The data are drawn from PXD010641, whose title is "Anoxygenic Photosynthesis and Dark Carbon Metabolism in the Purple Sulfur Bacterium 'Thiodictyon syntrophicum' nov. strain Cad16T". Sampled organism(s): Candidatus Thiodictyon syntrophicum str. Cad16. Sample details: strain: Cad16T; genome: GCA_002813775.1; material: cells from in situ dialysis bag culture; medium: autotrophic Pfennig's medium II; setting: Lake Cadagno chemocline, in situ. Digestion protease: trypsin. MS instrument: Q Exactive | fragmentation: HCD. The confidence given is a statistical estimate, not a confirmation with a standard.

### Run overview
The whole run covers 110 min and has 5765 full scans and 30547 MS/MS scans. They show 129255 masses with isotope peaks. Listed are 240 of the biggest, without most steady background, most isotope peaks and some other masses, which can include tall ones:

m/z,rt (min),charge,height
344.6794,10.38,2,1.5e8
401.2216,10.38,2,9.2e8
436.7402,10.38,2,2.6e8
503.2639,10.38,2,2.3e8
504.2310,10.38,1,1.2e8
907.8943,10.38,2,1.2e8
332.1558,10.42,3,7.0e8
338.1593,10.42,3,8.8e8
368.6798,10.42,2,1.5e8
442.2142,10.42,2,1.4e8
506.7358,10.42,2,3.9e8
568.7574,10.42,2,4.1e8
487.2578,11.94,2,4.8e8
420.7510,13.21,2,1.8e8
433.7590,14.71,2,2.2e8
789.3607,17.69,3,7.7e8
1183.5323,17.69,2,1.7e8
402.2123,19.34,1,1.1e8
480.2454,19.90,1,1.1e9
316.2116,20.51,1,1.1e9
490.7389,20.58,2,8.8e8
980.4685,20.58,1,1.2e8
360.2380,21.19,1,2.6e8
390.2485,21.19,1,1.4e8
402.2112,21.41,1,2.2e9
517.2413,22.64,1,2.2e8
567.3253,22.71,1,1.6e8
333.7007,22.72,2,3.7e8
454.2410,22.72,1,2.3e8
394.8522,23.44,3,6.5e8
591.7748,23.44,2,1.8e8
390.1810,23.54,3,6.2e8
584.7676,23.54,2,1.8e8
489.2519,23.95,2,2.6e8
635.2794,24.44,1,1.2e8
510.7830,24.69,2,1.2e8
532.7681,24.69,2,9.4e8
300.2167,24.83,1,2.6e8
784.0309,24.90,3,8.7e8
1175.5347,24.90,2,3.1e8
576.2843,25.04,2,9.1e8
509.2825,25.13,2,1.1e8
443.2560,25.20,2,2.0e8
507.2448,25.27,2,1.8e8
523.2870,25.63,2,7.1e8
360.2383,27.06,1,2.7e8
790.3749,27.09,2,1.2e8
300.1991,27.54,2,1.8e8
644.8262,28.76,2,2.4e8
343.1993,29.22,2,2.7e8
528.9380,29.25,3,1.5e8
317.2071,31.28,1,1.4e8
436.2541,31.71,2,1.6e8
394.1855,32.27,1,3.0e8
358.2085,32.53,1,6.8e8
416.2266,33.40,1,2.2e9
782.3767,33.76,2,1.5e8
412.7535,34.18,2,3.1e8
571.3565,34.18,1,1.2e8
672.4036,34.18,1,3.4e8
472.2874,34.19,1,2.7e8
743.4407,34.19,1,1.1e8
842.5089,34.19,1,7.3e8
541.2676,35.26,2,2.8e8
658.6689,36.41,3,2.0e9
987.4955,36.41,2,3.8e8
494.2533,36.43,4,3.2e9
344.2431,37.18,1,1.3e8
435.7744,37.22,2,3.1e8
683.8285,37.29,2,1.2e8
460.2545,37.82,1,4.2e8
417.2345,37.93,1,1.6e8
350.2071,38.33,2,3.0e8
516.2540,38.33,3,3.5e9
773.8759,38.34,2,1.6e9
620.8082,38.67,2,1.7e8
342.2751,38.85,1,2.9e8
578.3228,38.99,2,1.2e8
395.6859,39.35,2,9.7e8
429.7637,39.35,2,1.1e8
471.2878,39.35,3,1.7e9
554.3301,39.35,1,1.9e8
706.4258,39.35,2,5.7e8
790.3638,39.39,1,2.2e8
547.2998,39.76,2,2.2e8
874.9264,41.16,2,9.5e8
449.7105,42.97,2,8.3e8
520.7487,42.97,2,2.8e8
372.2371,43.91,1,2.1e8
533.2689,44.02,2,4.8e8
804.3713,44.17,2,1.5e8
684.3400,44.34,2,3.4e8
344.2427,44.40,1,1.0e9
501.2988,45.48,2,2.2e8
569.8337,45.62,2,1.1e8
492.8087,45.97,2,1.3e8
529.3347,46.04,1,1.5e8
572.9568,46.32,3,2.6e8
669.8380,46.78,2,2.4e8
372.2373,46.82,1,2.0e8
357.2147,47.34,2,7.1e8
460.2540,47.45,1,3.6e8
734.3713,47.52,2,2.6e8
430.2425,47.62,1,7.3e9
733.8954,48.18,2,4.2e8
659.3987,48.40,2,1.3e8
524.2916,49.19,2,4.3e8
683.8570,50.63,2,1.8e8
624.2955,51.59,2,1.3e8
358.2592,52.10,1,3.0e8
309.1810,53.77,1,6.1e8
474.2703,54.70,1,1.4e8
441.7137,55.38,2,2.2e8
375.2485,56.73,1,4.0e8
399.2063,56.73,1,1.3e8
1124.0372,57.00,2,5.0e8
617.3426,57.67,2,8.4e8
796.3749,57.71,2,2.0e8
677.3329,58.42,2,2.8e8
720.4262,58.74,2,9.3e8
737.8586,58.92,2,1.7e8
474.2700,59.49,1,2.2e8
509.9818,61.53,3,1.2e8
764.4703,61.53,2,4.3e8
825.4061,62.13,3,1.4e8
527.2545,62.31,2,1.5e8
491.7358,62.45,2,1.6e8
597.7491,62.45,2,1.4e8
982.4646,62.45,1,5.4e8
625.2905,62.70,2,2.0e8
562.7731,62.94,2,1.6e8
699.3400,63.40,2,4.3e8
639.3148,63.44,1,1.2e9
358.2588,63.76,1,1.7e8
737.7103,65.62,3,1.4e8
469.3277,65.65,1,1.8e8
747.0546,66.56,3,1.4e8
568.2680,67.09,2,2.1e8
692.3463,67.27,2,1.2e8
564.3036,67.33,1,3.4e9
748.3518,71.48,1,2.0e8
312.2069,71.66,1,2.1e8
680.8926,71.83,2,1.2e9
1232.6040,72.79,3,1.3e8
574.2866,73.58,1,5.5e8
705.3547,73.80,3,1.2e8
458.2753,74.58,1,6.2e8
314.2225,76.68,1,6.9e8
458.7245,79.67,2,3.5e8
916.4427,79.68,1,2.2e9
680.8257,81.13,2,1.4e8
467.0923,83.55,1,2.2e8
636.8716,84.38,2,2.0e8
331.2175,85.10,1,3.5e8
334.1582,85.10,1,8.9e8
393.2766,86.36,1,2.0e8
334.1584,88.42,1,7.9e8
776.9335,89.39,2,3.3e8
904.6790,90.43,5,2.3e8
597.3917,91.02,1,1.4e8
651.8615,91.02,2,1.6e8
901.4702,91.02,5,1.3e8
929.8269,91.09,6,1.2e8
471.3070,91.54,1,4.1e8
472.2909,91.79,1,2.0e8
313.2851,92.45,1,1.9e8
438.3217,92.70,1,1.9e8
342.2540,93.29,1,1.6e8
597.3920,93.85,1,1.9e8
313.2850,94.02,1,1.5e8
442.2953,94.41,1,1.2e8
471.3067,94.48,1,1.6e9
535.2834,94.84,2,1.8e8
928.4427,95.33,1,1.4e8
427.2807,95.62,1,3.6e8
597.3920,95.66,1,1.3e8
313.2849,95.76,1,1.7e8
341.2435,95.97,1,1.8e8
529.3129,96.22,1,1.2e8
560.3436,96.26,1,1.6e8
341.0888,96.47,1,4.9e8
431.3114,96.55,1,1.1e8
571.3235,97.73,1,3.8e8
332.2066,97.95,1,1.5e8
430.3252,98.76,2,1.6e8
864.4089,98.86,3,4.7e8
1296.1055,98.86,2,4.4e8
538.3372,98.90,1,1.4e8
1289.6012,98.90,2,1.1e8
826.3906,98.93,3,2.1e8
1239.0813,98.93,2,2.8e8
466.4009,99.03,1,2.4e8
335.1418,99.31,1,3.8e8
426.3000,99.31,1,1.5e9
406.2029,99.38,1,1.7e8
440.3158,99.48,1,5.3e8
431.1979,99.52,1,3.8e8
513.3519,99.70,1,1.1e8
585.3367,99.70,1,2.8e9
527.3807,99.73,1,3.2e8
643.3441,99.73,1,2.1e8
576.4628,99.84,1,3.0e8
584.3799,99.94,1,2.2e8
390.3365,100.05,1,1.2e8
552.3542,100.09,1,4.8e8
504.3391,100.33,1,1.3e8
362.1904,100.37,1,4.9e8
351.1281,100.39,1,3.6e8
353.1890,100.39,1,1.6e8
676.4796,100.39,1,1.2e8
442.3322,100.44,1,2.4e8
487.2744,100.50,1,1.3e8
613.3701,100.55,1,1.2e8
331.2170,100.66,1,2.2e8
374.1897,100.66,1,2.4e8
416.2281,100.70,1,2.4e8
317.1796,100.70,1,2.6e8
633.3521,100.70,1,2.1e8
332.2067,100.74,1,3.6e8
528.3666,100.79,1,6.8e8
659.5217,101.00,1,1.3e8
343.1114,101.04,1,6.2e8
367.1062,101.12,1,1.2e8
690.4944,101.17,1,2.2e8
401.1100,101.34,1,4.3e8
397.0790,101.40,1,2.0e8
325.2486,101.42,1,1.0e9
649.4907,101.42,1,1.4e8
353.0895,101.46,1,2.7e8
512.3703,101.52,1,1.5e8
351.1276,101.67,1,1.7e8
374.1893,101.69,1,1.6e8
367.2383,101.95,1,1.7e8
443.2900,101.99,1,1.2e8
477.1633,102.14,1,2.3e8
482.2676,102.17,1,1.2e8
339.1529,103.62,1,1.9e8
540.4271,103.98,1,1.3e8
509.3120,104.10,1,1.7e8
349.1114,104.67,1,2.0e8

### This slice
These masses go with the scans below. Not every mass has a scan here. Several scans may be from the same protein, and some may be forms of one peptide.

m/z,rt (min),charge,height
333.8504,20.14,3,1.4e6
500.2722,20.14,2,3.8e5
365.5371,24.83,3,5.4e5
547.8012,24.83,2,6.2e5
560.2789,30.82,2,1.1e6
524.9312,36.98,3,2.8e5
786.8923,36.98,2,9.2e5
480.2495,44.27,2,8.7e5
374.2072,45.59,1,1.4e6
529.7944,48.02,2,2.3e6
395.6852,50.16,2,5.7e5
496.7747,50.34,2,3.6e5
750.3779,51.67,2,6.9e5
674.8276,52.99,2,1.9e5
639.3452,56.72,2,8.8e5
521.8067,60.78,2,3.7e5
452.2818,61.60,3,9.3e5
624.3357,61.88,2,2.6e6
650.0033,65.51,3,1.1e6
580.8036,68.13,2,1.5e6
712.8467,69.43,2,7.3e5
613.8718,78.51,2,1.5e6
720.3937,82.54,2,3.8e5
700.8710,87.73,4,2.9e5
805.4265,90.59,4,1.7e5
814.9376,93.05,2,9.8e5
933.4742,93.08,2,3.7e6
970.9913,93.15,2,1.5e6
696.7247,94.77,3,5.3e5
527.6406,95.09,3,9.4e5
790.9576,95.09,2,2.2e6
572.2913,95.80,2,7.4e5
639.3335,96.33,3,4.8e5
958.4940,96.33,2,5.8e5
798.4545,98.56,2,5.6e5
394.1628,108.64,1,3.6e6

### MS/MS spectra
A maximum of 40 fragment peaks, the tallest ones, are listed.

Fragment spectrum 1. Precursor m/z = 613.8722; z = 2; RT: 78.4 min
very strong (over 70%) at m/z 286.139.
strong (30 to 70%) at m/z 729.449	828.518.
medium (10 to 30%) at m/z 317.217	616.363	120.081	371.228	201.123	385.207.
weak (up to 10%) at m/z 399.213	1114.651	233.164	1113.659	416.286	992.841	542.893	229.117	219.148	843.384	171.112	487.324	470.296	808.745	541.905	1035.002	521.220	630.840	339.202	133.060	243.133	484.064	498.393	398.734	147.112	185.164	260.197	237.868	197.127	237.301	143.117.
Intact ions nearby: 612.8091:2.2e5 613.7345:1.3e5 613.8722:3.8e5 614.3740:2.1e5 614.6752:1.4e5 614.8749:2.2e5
Peptide call: LGDLVIEAVGIK (99%)
From: Energy-dependent translational throttle protein EttA (ettA, A0A2K8UCA1, Candidatus Thiodictyon)
Fragment matches: y1 147.112, y2 260.197, y3 317.217, y4 416.286, y5 487.324, y6 616.363, y7 729.449, y8 828.518, y11 1113.659, b2 171.112, b3 286.139, y5-NH3 470.296, a2 143.117, DL-CO internal 201.123, DL internal 229.117, IE internal 243.133, GDLV internal 385.207

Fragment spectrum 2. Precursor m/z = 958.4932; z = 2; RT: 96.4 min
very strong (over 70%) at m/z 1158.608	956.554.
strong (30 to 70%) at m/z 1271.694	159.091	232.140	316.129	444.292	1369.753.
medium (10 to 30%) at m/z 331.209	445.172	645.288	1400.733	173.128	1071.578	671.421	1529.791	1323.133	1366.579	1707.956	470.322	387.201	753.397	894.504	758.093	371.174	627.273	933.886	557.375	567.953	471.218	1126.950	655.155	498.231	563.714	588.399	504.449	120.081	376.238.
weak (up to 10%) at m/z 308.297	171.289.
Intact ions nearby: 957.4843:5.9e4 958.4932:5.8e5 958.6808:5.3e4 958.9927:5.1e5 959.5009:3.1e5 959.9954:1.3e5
Peptide call: TVWEEISDGLDNIIVGR (99%)
From: Energy-dependent translational throttle protein EttA (ettA, A0A2K8UCA1, Candidatus Thiodictyon)
Fragment matches: y2 232.140, y3 331.209, y4 444.292, y5 557.375, y6 671.421, y9 956.554, y10 1071.578, y11 1158.608, y12 1271.694, y13 1400.733, y14 1529.791, b3 387.201, b5 645.288, b4-H2O 498.231, b5-H2O 627.273, a2 173.128, WE internal 316.129, WEE internal 445.172, immonium W 159.091

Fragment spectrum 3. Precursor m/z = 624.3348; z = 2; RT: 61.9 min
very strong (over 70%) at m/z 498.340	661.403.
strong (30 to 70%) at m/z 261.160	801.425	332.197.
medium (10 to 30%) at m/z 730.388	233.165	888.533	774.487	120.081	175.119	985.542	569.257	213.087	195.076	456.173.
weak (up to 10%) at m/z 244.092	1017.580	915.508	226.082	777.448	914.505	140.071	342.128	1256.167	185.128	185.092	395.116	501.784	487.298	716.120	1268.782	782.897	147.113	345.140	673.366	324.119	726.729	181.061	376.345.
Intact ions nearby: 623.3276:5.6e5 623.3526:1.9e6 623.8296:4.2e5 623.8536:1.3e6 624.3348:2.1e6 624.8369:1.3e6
Peptide call: ETENLYPLIR (99%)
From: Hemerythrin-like domain-containing protein (THSYN_01150, A0A2K8U2Q8, Candidatus Thiodictyon)
Fragment matches: y1 175.119, y4 498.340, y5 661.403, y6 774.487, y7 888.533, y8 1017.580, b2-H2O 213.087, b3-H2O 342.128, b4-H2O 456.173, b5-H2O 569.257, EN-H2O internal 226.082, EN internal 244.092, TEN internal 345.140
Likely co-fragmented peptide: LFALAGGEQALR (2+, m/z 623.35): b2 261.160, b3 332.197, y4 487.298, y6 673.366, y7 730.388, y8 801.425, y9 914.505, y10 985.542

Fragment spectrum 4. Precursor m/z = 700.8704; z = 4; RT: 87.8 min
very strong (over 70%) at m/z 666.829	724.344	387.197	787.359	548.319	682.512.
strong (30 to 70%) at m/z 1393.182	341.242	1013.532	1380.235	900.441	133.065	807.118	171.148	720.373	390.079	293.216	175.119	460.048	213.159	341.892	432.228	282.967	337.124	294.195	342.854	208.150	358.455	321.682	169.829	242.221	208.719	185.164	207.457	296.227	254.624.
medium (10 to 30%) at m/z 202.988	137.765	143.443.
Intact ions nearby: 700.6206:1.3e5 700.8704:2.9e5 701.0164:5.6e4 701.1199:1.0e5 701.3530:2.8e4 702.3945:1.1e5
Peptide call: LREDTDGILLLIDPERTDADPYIR picked at isotope +1 (90%)
From: Uncharacterized protein (THSYN_09860, A0A2K8U6L4, Candidatus Thiodictyon)
Fragment matches: y1 175.119, y4 548.319, y11++ 666.829, y12++ 724.344, b7 787.359, b8 900.441, b9 1013.532, ERT internal 387.197

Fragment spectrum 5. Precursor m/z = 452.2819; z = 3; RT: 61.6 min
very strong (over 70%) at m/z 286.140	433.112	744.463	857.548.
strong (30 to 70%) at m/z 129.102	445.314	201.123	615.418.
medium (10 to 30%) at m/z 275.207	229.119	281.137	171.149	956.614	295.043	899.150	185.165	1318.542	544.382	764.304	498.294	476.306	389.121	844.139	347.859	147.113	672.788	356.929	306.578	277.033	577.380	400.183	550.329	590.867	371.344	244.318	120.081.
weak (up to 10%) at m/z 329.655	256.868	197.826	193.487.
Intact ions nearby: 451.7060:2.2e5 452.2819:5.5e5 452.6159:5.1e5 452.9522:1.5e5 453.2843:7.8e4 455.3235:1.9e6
Against scan 1, this peptide measures about 128.09 Da heavier. The peaks in common include that scan's b3 and y1. Shifted by that mass: that scan's y3 to 445.314 (y4 here), y4 to 544.382 (y5 here), y5 to 615.418 (y6 here), y6 to 744.463 (y7 here), y7 to 857.548 (y8 here).
Peptide call: LGDLVIEAVGIKK (99%)
From: Energy-dependent translational throttle protein EttA (ettA, A0A2K8UCA1, Candidatus Thiodictyon)
Fragment matches: y1 147.113, y2 275.207, y4 445.314, y5 544.382, y6 615.418, y7 744.463, y8 857.548, y9 956.614, b3 286.140, b5 498.294, y1-H2O 129.102, DL-CO internal 201.123, DL internal 229.119

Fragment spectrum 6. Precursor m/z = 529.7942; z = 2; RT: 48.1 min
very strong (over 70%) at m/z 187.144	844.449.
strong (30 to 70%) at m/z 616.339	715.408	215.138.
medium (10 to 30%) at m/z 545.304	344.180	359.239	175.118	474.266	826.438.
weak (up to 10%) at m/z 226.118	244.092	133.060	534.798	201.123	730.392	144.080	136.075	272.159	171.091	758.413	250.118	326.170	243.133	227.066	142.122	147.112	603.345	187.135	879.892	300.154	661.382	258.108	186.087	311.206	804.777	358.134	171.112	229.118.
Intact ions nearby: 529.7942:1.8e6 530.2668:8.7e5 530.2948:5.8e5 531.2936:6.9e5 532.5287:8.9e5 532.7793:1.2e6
Peptide call: TLEVAADALR (99%)
From: Energy-dependent translational throttle protein EttA (ettA, A0A2K8UCA1, Candidatus Thiodictyon)
Fragment matches: y1 175.118, y3 359.239, y4 474.266, y5 545.304, y6 616.339, y7 715.408, y8 844.449, b2 215.138, b3 344.180, y8-H2O 826.438, b3-H2O 326.170, a2 187.144, VA internal 171.112, EV-CO internal 201.123, EV internal 229.118, LE internal 243.133, AAD internal 258.108, EVA internal 300.154

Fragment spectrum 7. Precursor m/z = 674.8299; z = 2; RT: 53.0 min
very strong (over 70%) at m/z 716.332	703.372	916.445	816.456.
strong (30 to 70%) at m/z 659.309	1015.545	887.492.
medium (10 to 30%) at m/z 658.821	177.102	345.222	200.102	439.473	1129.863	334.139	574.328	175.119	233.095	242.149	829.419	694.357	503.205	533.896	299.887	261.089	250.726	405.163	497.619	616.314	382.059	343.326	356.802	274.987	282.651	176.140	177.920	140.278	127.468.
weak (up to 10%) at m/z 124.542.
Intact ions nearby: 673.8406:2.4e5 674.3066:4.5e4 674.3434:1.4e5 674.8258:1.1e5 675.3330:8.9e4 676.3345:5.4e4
Peptide call: GFEVSIGPASNDR (98%)
From: Phage late control D family protein (THSYN_15355, A0A2K8U9V4, Candidatus Thiodictyon)
Fragment matches: y1 175.119, y6 659.309, y7 716.332, y8 829.419, y9 916.445, b3 334.139, a2 177.102
Likely co-fragmented peptide: EMAQAIEAQISR (2+, m/z 673.84): b2 261.089, y5 574.328, y6 703.372, y7 816.456, y8 887.492, y9 1015.545

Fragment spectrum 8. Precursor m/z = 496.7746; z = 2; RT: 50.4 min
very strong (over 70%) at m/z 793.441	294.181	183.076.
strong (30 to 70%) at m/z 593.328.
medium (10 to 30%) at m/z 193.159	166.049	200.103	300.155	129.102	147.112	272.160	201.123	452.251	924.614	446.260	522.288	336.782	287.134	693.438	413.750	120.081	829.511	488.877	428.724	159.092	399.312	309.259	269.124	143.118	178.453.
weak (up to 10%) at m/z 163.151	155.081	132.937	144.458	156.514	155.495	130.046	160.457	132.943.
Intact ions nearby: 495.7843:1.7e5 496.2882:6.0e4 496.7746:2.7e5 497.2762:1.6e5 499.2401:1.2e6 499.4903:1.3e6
Peptide call: AQSIALDFK (99%)
From: Elongation factor 4 (lepA, A0A2K8UDN6, Candidatus Thiodictyon)
Fragment matches: y1 147.112, y2 294.181, y4 522.288, y5 593.328, y7 793.441, b2 200.103, b3 287.134, y1-H2O 129.102, y8-H2O++ 452.251, b2-NH3 183.076, b3-H2O 269.124, SI internal 201.123, SIA internal 272.160, ALD internal 300.155, immonium F 120.081

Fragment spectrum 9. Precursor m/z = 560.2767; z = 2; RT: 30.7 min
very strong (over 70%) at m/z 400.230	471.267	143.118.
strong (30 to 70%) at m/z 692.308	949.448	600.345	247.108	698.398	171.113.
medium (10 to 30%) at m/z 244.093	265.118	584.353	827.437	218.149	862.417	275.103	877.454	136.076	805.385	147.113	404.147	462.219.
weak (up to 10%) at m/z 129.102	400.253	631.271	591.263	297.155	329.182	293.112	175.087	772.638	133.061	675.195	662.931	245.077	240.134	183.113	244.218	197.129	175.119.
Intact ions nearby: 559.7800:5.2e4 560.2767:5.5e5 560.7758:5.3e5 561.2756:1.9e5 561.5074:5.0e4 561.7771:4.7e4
Peptide call: EYENLAPAGR (99%)
From: Uncharacterized protein (THSYN_09860, A0A2K8U6L4, Candidatus Thiodictyon)
Fragment matches: y1 175.119, y4 400.230, y5 471.267, y6 584.353, y7 698.398, y8 827.437, b2 293.112, b2-H2O 275.103, b3-H2O 404.147, b5-H2O 631.271, a2 265.118, APA internal 240.134, APAG internal 297.155, immonium Y 136.076

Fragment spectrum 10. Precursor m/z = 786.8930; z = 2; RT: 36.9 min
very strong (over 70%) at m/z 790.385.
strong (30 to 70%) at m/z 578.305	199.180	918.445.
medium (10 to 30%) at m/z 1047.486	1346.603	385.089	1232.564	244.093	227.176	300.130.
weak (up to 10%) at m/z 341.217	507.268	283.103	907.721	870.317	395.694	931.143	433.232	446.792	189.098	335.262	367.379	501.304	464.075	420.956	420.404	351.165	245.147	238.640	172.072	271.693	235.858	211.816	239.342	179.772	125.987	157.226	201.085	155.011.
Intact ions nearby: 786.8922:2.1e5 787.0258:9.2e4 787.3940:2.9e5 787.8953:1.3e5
Peptide call: IINGQEQPDAGQFR (99%)
From: Energy-dependent translational throttle protein EttA (ettA, A0A2K8UCA1, Candidatus Thiodictyon)
Fragment matches: y4 507.268, y5 578.305, y7 790.385, y7++ 395.694, y8 918.445, y9 1047.486, y11 1232.564, y12 1346.603, b2 227.176, b3 341.217, a2 199.180, NG internal 172.072, DAG internal 244.093, NGQ internal 300.130

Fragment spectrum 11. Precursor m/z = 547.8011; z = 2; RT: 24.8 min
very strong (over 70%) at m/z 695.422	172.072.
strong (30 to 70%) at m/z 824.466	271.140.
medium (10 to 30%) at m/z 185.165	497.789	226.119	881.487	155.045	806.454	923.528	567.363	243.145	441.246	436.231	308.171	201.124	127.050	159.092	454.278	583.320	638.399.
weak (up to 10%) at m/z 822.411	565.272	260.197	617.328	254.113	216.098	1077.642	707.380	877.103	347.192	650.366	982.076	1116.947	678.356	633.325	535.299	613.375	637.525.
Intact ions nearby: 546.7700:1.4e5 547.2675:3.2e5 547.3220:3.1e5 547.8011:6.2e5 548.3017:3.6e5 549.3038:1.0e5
Peptide call: GNVEGALGHIK (99%)
From: Energy-dependent translational throttle protein EttA (ettA, A0A2K8UCA1, Candidatus Thiodictyon)
Fragment matches: y2 260.197, y4 454.278, y5 567.363, y6 638.399, y7 695.422, y8 824.466, y9 923.528, b2 172.072, b3 271.140, y8-H2O 806.454, b2-NH3 155.045, b3-NH3 254.113, a3 243.145, LGH internal 308.171

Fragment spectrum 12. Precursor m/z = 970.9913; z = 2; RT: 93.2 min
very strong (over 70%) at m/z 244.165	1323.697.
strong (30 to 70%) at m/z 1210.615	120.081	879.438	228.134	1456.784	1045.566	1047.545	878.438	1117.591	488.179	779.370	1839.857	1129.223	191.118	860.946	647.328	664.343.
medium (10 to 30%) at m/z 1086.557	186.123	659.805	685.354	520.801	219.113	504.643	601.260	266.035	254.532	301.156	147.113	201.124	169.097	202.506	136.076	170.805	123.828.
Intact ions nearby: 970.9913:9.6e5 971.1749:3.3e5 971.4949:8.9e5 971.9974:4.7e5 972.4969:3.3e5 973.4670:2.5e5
Peptide call: AFGDNLLYDNLSFNLPK (90%)
From: Energy-dependent translational throttle protein EttA (ettA, A0A2K8UCA1, Candidatus Thiodictyon)
Fragment matches: y1 147.113, y2 244.165, y9 1047.545, y10 1210.615, y11 1323.697, b2 219.113, b5-NH3 488.179, b6-NH3 601.260, a2 191.118, immonium F 120.081, immonium Y 136.076

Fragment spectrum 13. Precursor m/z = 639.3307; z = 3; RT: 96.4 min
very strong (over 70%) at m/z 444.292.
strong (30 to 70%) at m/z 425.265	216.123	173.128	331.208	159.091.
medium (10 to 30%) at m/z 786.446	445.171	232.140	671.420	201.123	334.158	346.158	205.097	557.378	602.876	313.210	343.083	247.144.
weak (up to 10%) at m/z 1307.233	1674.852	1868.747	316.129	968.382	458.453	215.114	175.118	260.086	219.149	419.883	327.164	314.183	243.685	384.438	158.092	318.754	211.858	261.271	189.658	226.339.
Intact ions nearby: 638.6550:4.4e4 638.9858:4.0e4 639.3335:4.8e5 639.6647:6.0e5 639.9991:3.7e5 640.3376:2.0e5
Same neutral mass as scan 2, in a different charge state and at about the same time. The peaks in common include that scan's y2, y3, y4, y5 and y6.
Peptide call: TVWEEISDGLDNIIVGR (99%)
From: Energy-dependent translational throttle protein EttA (ettA, A0A2K8UCA1, Candidatus Thiodictyon)
Fragment matches: y1 175.118, y2 232.140, y3 331.208, y4 444.292, y5 557.378, y6 671.420, y7 786.446, b2 201.123, y1-NH3 158.092, y2-NH3 215.114, y3-NH3 314.183, a2 173.128, SDG internal 260.086, WE internal 316.129, WEE internal 445.171, immonium W 159.091

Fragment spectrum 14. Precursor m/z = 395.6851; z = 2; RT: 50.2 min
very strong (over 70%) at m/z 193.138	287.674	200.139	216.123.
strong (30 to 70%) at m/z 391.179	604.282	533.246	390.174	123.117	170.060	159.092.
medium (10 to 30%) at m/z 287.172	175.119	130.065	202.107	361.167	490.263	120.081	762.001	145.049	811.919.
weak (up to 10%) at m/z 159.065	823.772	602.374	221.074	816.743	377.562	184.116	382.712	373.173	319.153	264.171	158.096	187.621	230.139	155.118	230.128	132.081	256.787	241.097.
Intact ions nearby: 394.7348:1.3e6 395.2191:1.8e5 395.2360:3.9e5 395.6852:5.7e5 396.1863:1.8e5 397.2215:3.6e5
Peptide call: no peptide assigned

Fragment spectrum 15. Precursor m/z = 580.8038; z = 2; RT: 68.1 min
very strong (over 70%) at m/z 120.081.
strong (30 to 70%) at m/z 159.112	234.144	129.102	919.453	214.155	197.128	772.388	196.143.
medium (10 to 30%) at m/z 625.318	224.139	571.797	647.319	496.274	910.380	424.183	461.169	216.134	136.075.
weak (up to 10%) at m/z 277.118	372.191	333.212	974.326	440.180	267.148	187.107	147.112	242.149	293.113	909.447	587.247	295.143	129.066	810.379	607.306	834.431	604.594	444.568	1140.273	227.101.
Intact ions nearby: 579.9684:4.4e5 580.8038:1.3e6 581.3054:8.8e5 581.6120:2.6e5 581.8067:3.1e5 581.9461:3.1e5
Peptide call: QLFFEYVSK (99%)
From: Hemerythrin-like domain-containing protein (THSYN_01150, A0A2K8U2Q8, Candidatus Thiodictyon)
Fragment matches: y1 147.112, y2 234.144, y3 333.212, y4 496.274, y5 625.318, y6 772.388, y7 919.453, b2 242.149, y1-H2O 129.102, y2-H2O 216.134, y5-H2O 607.306, b2-H2O 224.139, b3-NH3 372.191, b5-H2O 647.319, b6-H2O 810.379, b7-H2O 909.447, a2 214.155, p-H2O++ 571.797, VS-CO internal 159.112, VS internal 187.107, FF-CO internal 267.148, FE internal 277.118, EY internal 293.113, FF internal 295.143, FFE internal 424.183, FEY internal 440.180, FFEY internal 587.247, immonium F 120.081, immonium Y 136.075

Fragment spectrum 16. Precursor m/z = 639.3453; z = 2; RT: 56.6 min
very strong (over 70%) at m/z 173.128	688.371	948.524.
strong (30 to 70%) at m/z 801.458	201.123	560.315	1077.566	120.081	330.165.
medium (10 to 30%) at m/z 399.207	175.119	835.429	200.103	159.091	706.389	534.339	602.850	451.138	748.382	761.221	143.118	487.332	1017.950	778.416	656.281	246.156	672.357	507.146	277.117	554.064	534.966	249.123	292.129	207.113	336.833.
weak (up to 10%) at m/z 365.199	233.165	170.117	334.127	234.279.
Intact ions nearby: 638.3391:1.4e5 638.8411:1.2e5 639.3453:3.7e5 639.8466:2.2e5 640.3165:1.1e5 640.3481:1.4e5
Peptide call: SLEFIQTNVAR (99%)
From: Uncharacterized protein (THSYN_09860, A0A2K8U6L4, Candidatus Thiodictyon)
Fragment matches: y1 175.119, y2 246.156, y5 560.315, y6 688.371, y7 801.458, y8 948.524, y9 1077.566, b2 201.123, b3 330.165, a2 173.128, EF-CO internal 249.123, EF internal 277.117, immonium F 120.081

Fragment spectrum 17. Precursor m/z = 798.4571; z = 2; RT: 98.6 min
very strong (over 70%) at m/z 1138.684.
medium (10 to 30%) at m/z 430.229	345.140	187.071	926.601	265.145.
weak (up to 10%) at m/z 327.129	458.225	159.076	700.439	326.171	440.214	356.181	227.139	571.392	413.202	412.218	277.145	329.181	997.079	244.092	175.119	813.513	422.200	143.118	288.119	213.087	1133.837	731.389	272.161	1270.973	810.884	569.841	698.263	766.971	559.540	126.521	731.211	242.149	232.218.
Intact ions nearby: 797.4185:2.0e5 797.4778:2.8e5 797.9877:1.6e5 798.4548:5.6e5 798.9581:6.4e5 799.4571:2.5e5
Peptide call: TGEGIPDLLEALVLR (99%)
From: Elongation factor 4 (lepA, A0A2K8UDN6, Candidatus Thiodictyon)
Fragment matches: y1 175.119, y5 571.392, y6 700.439, y7 813.513, y8 926.601, y10 1138.684, y10++ 569.841, b2 159.076, b3 288.119, b4 345.140, b5 458.225, b4-H2O 327.129, b5-H2O 440.214, a5 430.229, GE internal 187.071, PD internal 213.087, GEG internal 244.092, IPD internal 326.171

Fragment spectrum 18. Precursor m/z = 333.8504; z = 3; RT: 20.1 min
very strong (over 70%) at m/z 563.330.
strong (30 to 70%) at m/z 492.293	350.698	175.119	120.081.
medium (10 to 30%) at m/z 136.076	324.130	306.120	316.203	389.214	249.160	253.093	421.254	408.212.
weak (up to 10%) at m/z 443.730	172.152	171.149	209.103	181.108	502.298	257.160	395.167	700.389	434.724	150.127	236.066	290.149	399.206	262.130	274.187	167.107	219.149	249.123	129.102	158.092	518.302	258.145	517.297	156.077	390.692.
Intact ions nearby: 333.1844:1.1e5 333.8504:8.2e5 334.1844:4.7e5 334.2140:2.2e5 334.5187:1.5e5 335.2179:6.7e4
Peptide call: IADHAAFVR (99%)
From: Hemerythrin-like domain-containing protein (THSYN_01150, A0A2K8U2Q8, Candidatus Thiodictyon)
Fragment matches: y1 175.119, y2 274.187, y3 421.254, y4 492.293, y5 563.330, y6 700.389, y6++ 350.698, y7++ 408.212, y8++ 443.730, b6++ 290.149, y1-NH3 158.092, y2-NH3 257.160, y7-H2O++ 399.206, y8-H2O++ 434.724, HA-CO internal 181.108, HA internal 209.103, DH internal 253.093, ADH internal 324.130, ADHA internal 395.167, immonium F 120.081

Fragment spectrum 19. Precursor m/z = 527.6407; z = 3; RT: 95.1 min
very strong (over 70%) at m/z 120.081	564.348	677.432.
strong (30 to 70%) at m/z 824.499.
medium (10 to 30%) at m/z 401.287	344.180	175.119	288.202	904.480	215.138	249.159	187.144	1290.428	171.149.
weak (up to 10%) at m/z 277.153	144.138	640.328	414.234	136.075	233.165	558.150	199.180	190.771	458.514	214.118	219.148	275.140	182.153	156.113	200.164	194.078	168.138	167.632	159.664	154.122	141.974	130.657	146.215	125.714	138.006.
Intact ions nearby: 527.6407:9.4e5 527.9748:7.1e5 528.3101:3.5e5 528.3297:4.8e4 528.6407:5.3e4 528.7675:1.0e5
Peptide call: ITEISNVFLYLIR (99%)
From: Hemerythrin-like domain-containing protein (THSYN_01150, A0A2K8U2Q8, Candidatus Thiodictyon)
Fragment matches: y1 175.119, y2 288.202, y3 401.287, y4 564.348, y5 677.432, y6 824.499, b2 215.138, b3 344.180, b8 904.480, b6-H2O 640.328, a2 187.144, NV internal 214.118, LY-CO internal 249.159, LY internal 277.153, ISNV internal 414.234, immonium F 120.081, immonium Y 136.075

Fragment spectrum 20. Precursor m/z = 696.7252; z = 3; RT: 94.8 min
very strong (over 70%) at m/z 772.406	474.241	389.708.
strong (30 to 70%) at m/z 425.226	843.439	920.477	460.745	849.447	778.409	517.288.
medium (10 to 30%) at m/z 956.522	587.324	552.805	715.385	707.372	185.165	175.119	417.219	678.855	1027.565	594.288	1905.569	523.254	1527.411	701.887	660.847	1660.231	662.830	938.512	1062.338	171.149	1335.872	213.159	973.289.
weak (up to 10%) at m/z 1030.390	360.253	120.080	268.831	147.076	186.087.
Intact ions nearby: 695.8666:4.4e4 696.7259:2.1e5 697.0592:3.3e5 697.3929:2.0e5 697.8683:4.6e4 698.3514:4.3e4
Peptide call: LVPPADAAALAAALAGQLGQGGR (90%)
From: Glycosyl transferase group 1 (THSYN_16935, A0A2K8UGZ6, Candidatus Thiodictyon)
Fragment matches: y1 175.119, y4 417.219, y5 474.241, y6 587.324, y7 715.385, y8 772.406, y9 843.439, y10 956.522, y11 1027.565, y21++ 938.512, b2 213.159, a2 185.165, PPADAA internal 523.254

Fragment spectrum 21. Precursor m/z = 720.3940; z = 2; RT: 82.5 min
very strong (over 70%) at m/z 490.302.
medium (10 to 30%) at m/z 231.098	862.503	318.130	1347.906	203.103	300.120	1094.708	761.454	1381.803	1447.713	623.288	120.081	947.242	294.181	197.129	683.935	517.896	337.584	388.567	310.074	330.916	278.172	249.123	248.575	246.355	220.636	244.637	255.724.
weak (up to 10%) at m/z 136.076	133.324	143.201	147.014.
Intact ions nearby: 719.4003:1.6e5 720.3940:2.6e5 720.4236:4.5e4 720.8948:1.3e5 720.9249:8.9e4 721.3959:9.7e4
Peptide call: TESLFTATVPVFK (99%)
From: Phage late control D family protein (THSYN_15355, A0A2K8U9V4, Candidatus Thiodictyon)
Fragment matches: y2 294.181, y4 490.302, y7 761.454, y8 862.503, b2 231.098, b3 318.130, b3-H2O 300.120, a2 203.103, VP internal 197.129, FT internal 249.123, immonium F 120.081

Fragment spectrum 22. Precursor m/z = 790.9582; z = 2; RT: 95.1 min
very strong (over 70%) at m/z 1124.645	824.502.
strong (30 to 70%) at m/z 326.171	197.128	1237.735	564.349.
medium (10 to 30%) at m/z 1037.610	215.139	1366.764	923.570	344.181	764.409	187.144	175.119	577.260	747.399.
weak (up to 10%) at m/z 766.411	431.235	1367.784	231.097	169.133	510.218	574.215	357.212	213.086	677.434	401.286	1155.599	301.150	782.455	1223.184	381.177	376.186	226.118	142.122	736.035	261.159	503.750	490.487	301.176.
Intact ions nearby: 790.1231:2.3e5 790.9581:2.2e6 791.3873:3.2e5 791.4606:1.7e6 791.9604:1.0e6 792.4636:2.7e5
Same neutral mass as scan 19, at another charge and at about the same time. Recurring here: scan 19's b2, b3, y1, y3, y4, y5 and y6.
Peptide call: ITEISNVFLYLIR (99%)
From: Hemerythrin-like domain-containing protein (THSYN_01150, A0A2K8U2Q8, Candidatus Thiodictyon)
Fragment matches: y1 175.119, y3 401.286, y4 564.349, y5 677.434, y6 824.502, y7 923.570, y8 1037.610, y9 1124.645, y10 1237.735, y11 1366.764, b2 215.139, b3 344.181, b2-H2O 197.128, b3-H2O 326.171, a2 187.144, TE-H2O internal 213.086, TE internal 231.097, FL internal 261.159, SNV internal 301.150

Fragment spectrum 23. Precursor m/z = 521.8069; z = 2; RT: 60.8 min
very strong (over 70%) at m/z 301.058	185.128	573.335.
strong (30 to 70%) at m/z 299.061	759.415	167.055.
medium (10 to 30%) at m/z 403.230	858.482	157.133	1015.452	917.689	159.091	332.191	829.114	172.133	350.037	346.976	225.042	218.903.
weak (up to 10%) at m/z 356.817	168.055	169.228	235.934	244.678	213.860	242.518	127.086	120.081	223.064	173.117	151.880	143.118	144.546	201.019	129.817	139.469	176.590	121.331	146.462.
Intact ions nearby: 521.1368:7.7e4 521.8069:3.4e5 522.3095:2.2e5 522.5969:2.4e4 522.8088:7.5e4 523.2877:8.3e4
Peptide call: IAVWGLAGAGK (99%)
From: Uncharacterized protein (THSYN_09860, A0A2K8U6L4, Candidatus Thiodictyon)
Fragment matches: y4 332.191, y5 403.230, y7 573.335, y8 759.415, y9 858.482, b2 185.128, a2 157.133, immonium W 159.091

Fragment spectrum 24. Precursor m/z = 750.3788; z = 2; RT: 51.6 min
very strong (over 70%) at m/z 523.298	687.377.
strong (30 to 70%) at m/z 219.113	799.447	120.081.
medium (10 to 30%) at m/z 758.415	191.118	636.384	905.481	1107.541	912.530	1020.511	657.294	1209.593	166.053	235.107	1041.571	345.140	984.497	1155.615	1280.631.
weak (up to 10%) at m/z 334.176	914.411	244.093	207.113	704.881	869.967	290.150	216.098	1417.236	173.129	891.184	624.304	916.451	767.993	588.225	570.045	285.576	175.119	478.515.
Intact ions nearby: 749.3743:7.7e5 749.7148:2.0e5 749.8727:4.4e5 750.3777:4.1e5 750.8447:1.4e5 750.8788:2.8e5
Peptide call: NETNEIYIPPGPR (99%)
From: Energy-dependent translational throttle protein EttA (ettA, A0A2K8UCA1, Candidatus Thiodictyon)
Fragment matches: y1 175.119, y5 523.298, y6 636.384, y7 799.447, y8 912.530, y9 1041.571, y10 1155.615, b2 244.093, b3 345.140, b5 588.225, a2 216.098

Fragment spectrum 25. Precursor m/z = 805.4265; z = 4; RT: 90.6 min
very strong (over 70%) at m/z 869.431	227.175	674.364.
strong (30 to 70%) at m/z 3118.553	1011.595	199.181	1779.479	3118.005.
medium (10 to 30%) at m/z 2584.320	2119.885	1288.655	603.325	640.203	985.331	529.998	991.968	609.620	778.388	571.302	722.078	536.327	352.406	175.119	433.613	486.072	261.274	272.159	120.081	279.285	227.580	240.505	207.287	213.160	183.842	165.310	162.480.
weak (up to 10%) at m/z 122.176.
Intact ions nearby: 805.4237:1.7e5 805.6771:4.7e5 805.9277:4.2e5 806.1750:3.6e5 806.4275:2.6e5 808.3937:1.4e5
Peptide call: LLLSKPDMLLLDEPTNHLDAESVAWLER (90%)
From: Energy-dependent translational throttle protein EttA (ettA, A0A2K8UCA1, Candidatus Thiodictyon)
Fragment matches: y1 175.119, y4 603.325, y5 674.364, y11 1288.655, y15++ 869.431, b2 227.175, b9 1011.595, a2 199.181

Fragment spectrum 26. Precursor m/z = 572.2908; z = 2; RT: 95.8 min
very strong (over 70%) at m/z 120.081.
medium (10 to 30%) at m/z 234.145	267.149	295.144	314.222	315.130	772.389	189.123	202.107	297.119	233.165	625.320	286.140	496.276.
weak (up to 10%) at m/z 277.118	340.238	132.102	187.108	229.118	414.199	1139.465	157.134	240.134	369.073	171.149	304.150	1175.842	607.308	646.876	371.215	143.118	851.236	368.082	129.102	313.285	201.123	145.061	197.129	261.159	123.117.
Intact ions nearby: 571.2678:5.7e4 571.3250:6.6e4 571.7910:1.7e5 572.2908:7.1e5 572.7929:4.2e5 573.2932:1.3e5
Relative to scan 15, this peptide measures about 17.03 Da lighter. The peaks in common include scan 15's y2, y4, y5 and y6.
Peptide call: [Gln->pyro-Glu]-QLFFEYVSK (99%)
From: Hemerythrin-like domain-containing protein (THSYN_01150, A0A2K8U2Q8, Candidatus Thiodictyon)
Fragment matches: y2 234.145, y4 496.276, y5 625.320, y6 772.389, y1-H2O 129.102, y5-H2O 607.308, a2 197.129, immonium F 120.081

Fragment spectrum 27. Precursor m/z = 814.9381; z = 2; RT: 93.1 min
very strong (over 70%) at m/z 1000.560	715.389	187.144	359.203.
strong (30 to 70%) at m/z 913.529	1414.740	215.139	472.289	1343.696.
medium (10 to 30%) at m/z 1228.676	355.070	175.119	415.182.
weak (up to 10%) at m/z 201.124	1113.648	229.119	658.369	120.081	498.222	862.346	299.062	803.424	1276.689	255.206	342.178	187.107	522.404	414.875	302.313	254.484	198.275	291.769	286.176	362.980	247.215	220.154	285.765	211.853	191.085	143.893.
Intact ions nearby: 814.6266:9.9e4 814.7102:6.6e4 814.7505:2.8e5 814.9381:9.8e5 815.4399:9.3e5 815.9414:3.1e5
Peptide call: TLADDLSVVGWLPSR (99%)
From: Uncharacterized protein (THSYN_09860, A0A2K8U6L4, Candidatus Thiodictyon)
Fragment matches: y1 175.119, y3 359.203, y4 472.289, y5 658.369, y6 715.389, y8 913.529, y9 1000.560, y10 1113.648, y11 1228.676, y12 1343.696, y13 1414.740, b2 215.139, b3 286.176, y3-NH3 342.178, b5-H2O 498.222, a2 187.144, SV internal 187.107, LS internal 201.124, DL internal 229.119, LADD internal 415.182

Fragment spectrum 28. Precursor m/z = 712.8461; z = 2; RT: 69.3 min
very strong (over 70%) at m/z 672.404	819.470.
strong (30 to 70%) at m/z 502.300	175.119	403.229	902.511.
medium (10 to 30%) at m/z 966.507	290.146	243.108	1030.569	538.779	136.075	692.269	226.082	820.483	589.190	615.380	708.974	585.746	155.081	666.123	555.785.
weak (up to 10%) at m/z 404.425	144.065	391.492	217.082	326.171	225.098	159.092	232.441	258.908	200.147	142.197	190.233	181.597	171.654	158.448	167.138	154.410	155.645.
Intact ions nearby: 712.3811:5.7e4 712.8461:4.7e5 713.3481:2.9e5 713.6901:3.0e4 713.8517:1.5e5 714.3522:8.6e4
Peptide call: DTNQM[Oxidation]FGLVLDR (99%)
From: Hemerythrin-like domain-containing protein (THSYN_01150, A0A2K8U2Q8, Candidatus Thiodictyon)
Fragment matches: y1 175.119, y2 290.146, y3 403.229, y4 502.300, y5 615.380, y6 672.404, y7 819.470, y8 966.507, b2 217.082, y8-CH4SO 902.511, y9-CH4SO 1030.569, y9-H2O++ 538.779, b5-NH3 589.190, NQ internal 243.108

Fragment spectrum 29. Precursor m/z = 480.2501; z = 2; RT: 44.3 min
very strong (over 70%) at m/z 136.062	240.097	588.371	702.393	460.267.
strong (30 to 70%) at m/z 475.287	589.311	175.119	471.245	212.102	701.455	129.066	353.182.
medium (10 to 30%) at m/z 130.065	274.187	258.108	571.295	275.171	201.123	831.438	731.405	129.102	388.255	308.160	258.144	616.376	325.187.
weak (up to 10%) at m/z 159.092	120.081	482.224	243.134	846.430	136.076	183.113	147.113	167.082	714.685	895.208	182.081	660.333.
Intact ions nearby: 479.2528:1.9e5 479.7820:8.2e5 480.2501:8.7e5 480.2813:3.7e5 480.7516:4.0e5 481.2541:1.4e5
Peptide call: QELEWVR (99%)
From: Energy-dependent translational throttle protein EttA (ettA, A0A2K8UCA1, Candidatus Thiodictyon)
Fragment matches: y1 175.119, y2 274.187, y3 460.267, y4 589.311, y5 702.393, y6 831.438, b2 258.108, y4-H2O 571.295, b2-H2O 240.097, b3-H2O 353.182, b4-H2O 482.224, p-H2O++ 471.245, EL internal 243.134, immonium W 159.092

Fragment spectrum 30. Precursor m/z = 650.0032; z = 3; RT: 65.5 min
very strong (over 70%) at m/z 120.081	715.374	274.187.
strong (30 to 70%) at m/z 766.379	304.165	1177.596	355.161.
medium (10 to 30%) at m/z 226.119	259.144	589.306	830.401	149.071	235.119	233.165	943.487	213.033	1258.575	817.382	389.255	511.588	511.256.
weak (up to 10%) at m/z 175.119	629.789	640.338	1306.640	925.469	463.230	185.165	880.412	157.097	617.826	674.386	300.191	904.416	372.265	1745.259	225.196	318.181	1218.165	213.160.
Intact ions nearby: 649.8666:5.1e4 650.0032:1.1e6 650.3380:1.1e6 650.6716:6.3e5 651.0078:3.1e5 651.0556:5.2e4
Peptide call: VGFLPQEPHLDPTQDVR (99%)
From: Energy-dependent translational throttle protein EttA (ettA, A0A2K8UCA1, Candidatus Thiodictyon)
Fragment matches: y1 175.119, y2 274.187, y6 715.374, y7 830.401, y8 943.487, y10 1177.596, y10++ 589.306, y11 1306.640, y13++ 766.379, b2 157.097, b3 304.165, y8-H2O 925.469, PQ internal 226.119, PH internal 235.119, GFL internal 318.181, PQE internal 355.161, PHLD internal 463.230, immonium F 120.081

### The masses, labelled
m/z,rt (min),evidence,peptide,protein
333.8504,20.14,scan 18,IADHAAFVR,Hemerythrin-like domain-containing protein (A0A2K8U2Q8)
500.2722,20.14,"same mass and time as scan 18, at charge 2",IADHAAFVR,Hemerythrin-like domain-containing protein (A0A2K8U2Q8)
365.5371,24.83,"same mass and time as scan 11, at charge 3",GNVEGALGHIK,ettA
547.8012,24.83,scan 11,GNVEGALGHIK,ettA
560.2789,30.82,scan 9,EYENLAPAGR,Uncharacterized protein (A0A2K8U6L4)
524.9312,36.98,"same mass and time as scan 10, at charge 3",IINGQEQPDAGQFR,ettA
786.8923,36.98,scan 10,IINGQEQPDAGQFR,ettA
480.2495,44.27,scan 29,QELEWVR,ettA
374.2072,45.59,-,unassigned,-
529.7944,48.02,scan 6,TLEVAADALR,ettA
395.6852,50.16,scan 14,unassigned,-
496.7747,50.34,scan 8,AQSIALDFK,lepA
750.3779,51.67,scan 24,NETNEIYIPPGPR,ettA
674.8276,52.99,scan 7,GFEVSIGPASNDR,Phage late control D family protein (A0A2K8U9V4)
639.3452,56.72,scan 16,SLEFIQTNVAR,Uncharacterized protein (A0A2K8U6L4)
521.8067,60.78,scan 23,IAVWGLAGAGK,Uncharacterized protein (A0A2K8U6L4)
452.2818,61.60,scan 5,LGDLVIEAVGIKK,ettA
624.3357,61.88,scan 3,ETENLYPLIR,Hemerythrin-like domain-containing protein (A0A2K8U2Q8)
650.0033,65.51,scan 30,VGFLPQEPHLDPTQDVR,ettA
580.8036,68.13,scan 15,QLFFEYVSK,Hemerythrin-like domain-containing protein (A0A2K8U2Q8)
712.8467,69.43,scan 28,DTNQM[Oxidation]FGLVLDR,Hemerythrin-like domain-containing protein (A0A2K8U2Q8)
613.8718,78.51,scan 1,LGDLVIEAVGIK,ettA
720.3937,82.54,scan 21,TESLFTATVPVFK,Phage late control D family protein (A0A2K8U9V4)
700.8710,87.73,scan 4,LREDTDGILLLIDPERTDADPYIR picked at isotope +1,Uncharacterized protein (A0A2K8U6L4)
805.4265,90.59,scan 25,LLLSKPDMLLLDEPTNHLDAESVAWLER,ettA
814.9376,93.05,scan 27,TLADDLSVVGWLPSR,Uncharacterized protein (A0A2K8U6L4)
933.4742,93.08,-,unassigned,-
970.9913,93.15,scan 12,AFGDNLLYDNLSFNLPK,ettA
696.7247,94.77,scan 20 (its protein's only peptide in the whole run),LVPPADAAALAAALAGQLGQGGR,Glycosyl transferase group 1 (A0A2K8UGZ6) (rests on one peptide)
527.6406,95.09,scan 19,ITEISNVFLYLIR,Hemerythrin-like domain-containing protein (A0A2K8U2Q8)
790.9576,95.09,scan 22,ITEISNVFLYLIR,Hemerythrin-like domain-containing protein (A0A2K8U2Q8)
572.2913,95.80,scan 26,[Gln->pyro-Glu]-QLFFEYVSK,Hemerythrin-like domain-containing protein (A0A2K8U2Q8)
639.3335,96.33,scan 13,TVWEEISDGLDNIIVGR,ettA
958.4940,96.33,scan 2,TVWEEISDGLDNIIVGR,ettA
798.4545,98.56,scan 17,TGEGIPDLLEALVLR,lepA
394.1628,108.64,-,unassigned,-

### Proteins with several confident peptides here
- Scans 1, 2, 5, 6, 10, 11, 12, 13, 24, 25, 29 and 30: 11 peptides of Energy-dependent translational throttle protein EttA (ettA, A0A2K8UCA1, Candidatus Thiodictyon). These scans cover residues 71-98, 143-152, 176-203, 271-277, 306-348, 368-381 and 403-419 of its 555 residues.
- Scans 3, 15, 18, 19, 22, 26 and 28: 5 peptides of Hemerythrin-like domain-containing protein (THSYN_01150, A0A2K8U2Q8, Candidatus Thiodictyon). These scans cover residues 14-26, 38-46, 105-125 and 129-138 of its 149 residues.
- Scans 4, 9, 16, 23 and 27: 5 peptides of Uncharacterized protein (THSYN_09860, A0A2K8U6L4, Candidatus Thiodictyon). These scans cover residues 126-140, 218-228, 309-318, 333-356 and 417-427 of its 485 residues.
- Scans 7 and 21: 2 peptides of Phage late control D family protein (THSYN_15355, A0A2K8U9V4, Candidatus Thiodictyon). These scans cover residues 2-14 and 73-85 of its 364 residues.
- Scans 8 and 17: 2 peptides of Elongation factor 4 (lepA, A0A2K8UDN6, Candidatus Thiodictyon). These scans cover residues 59-67 and 168-182 of its 600 residues.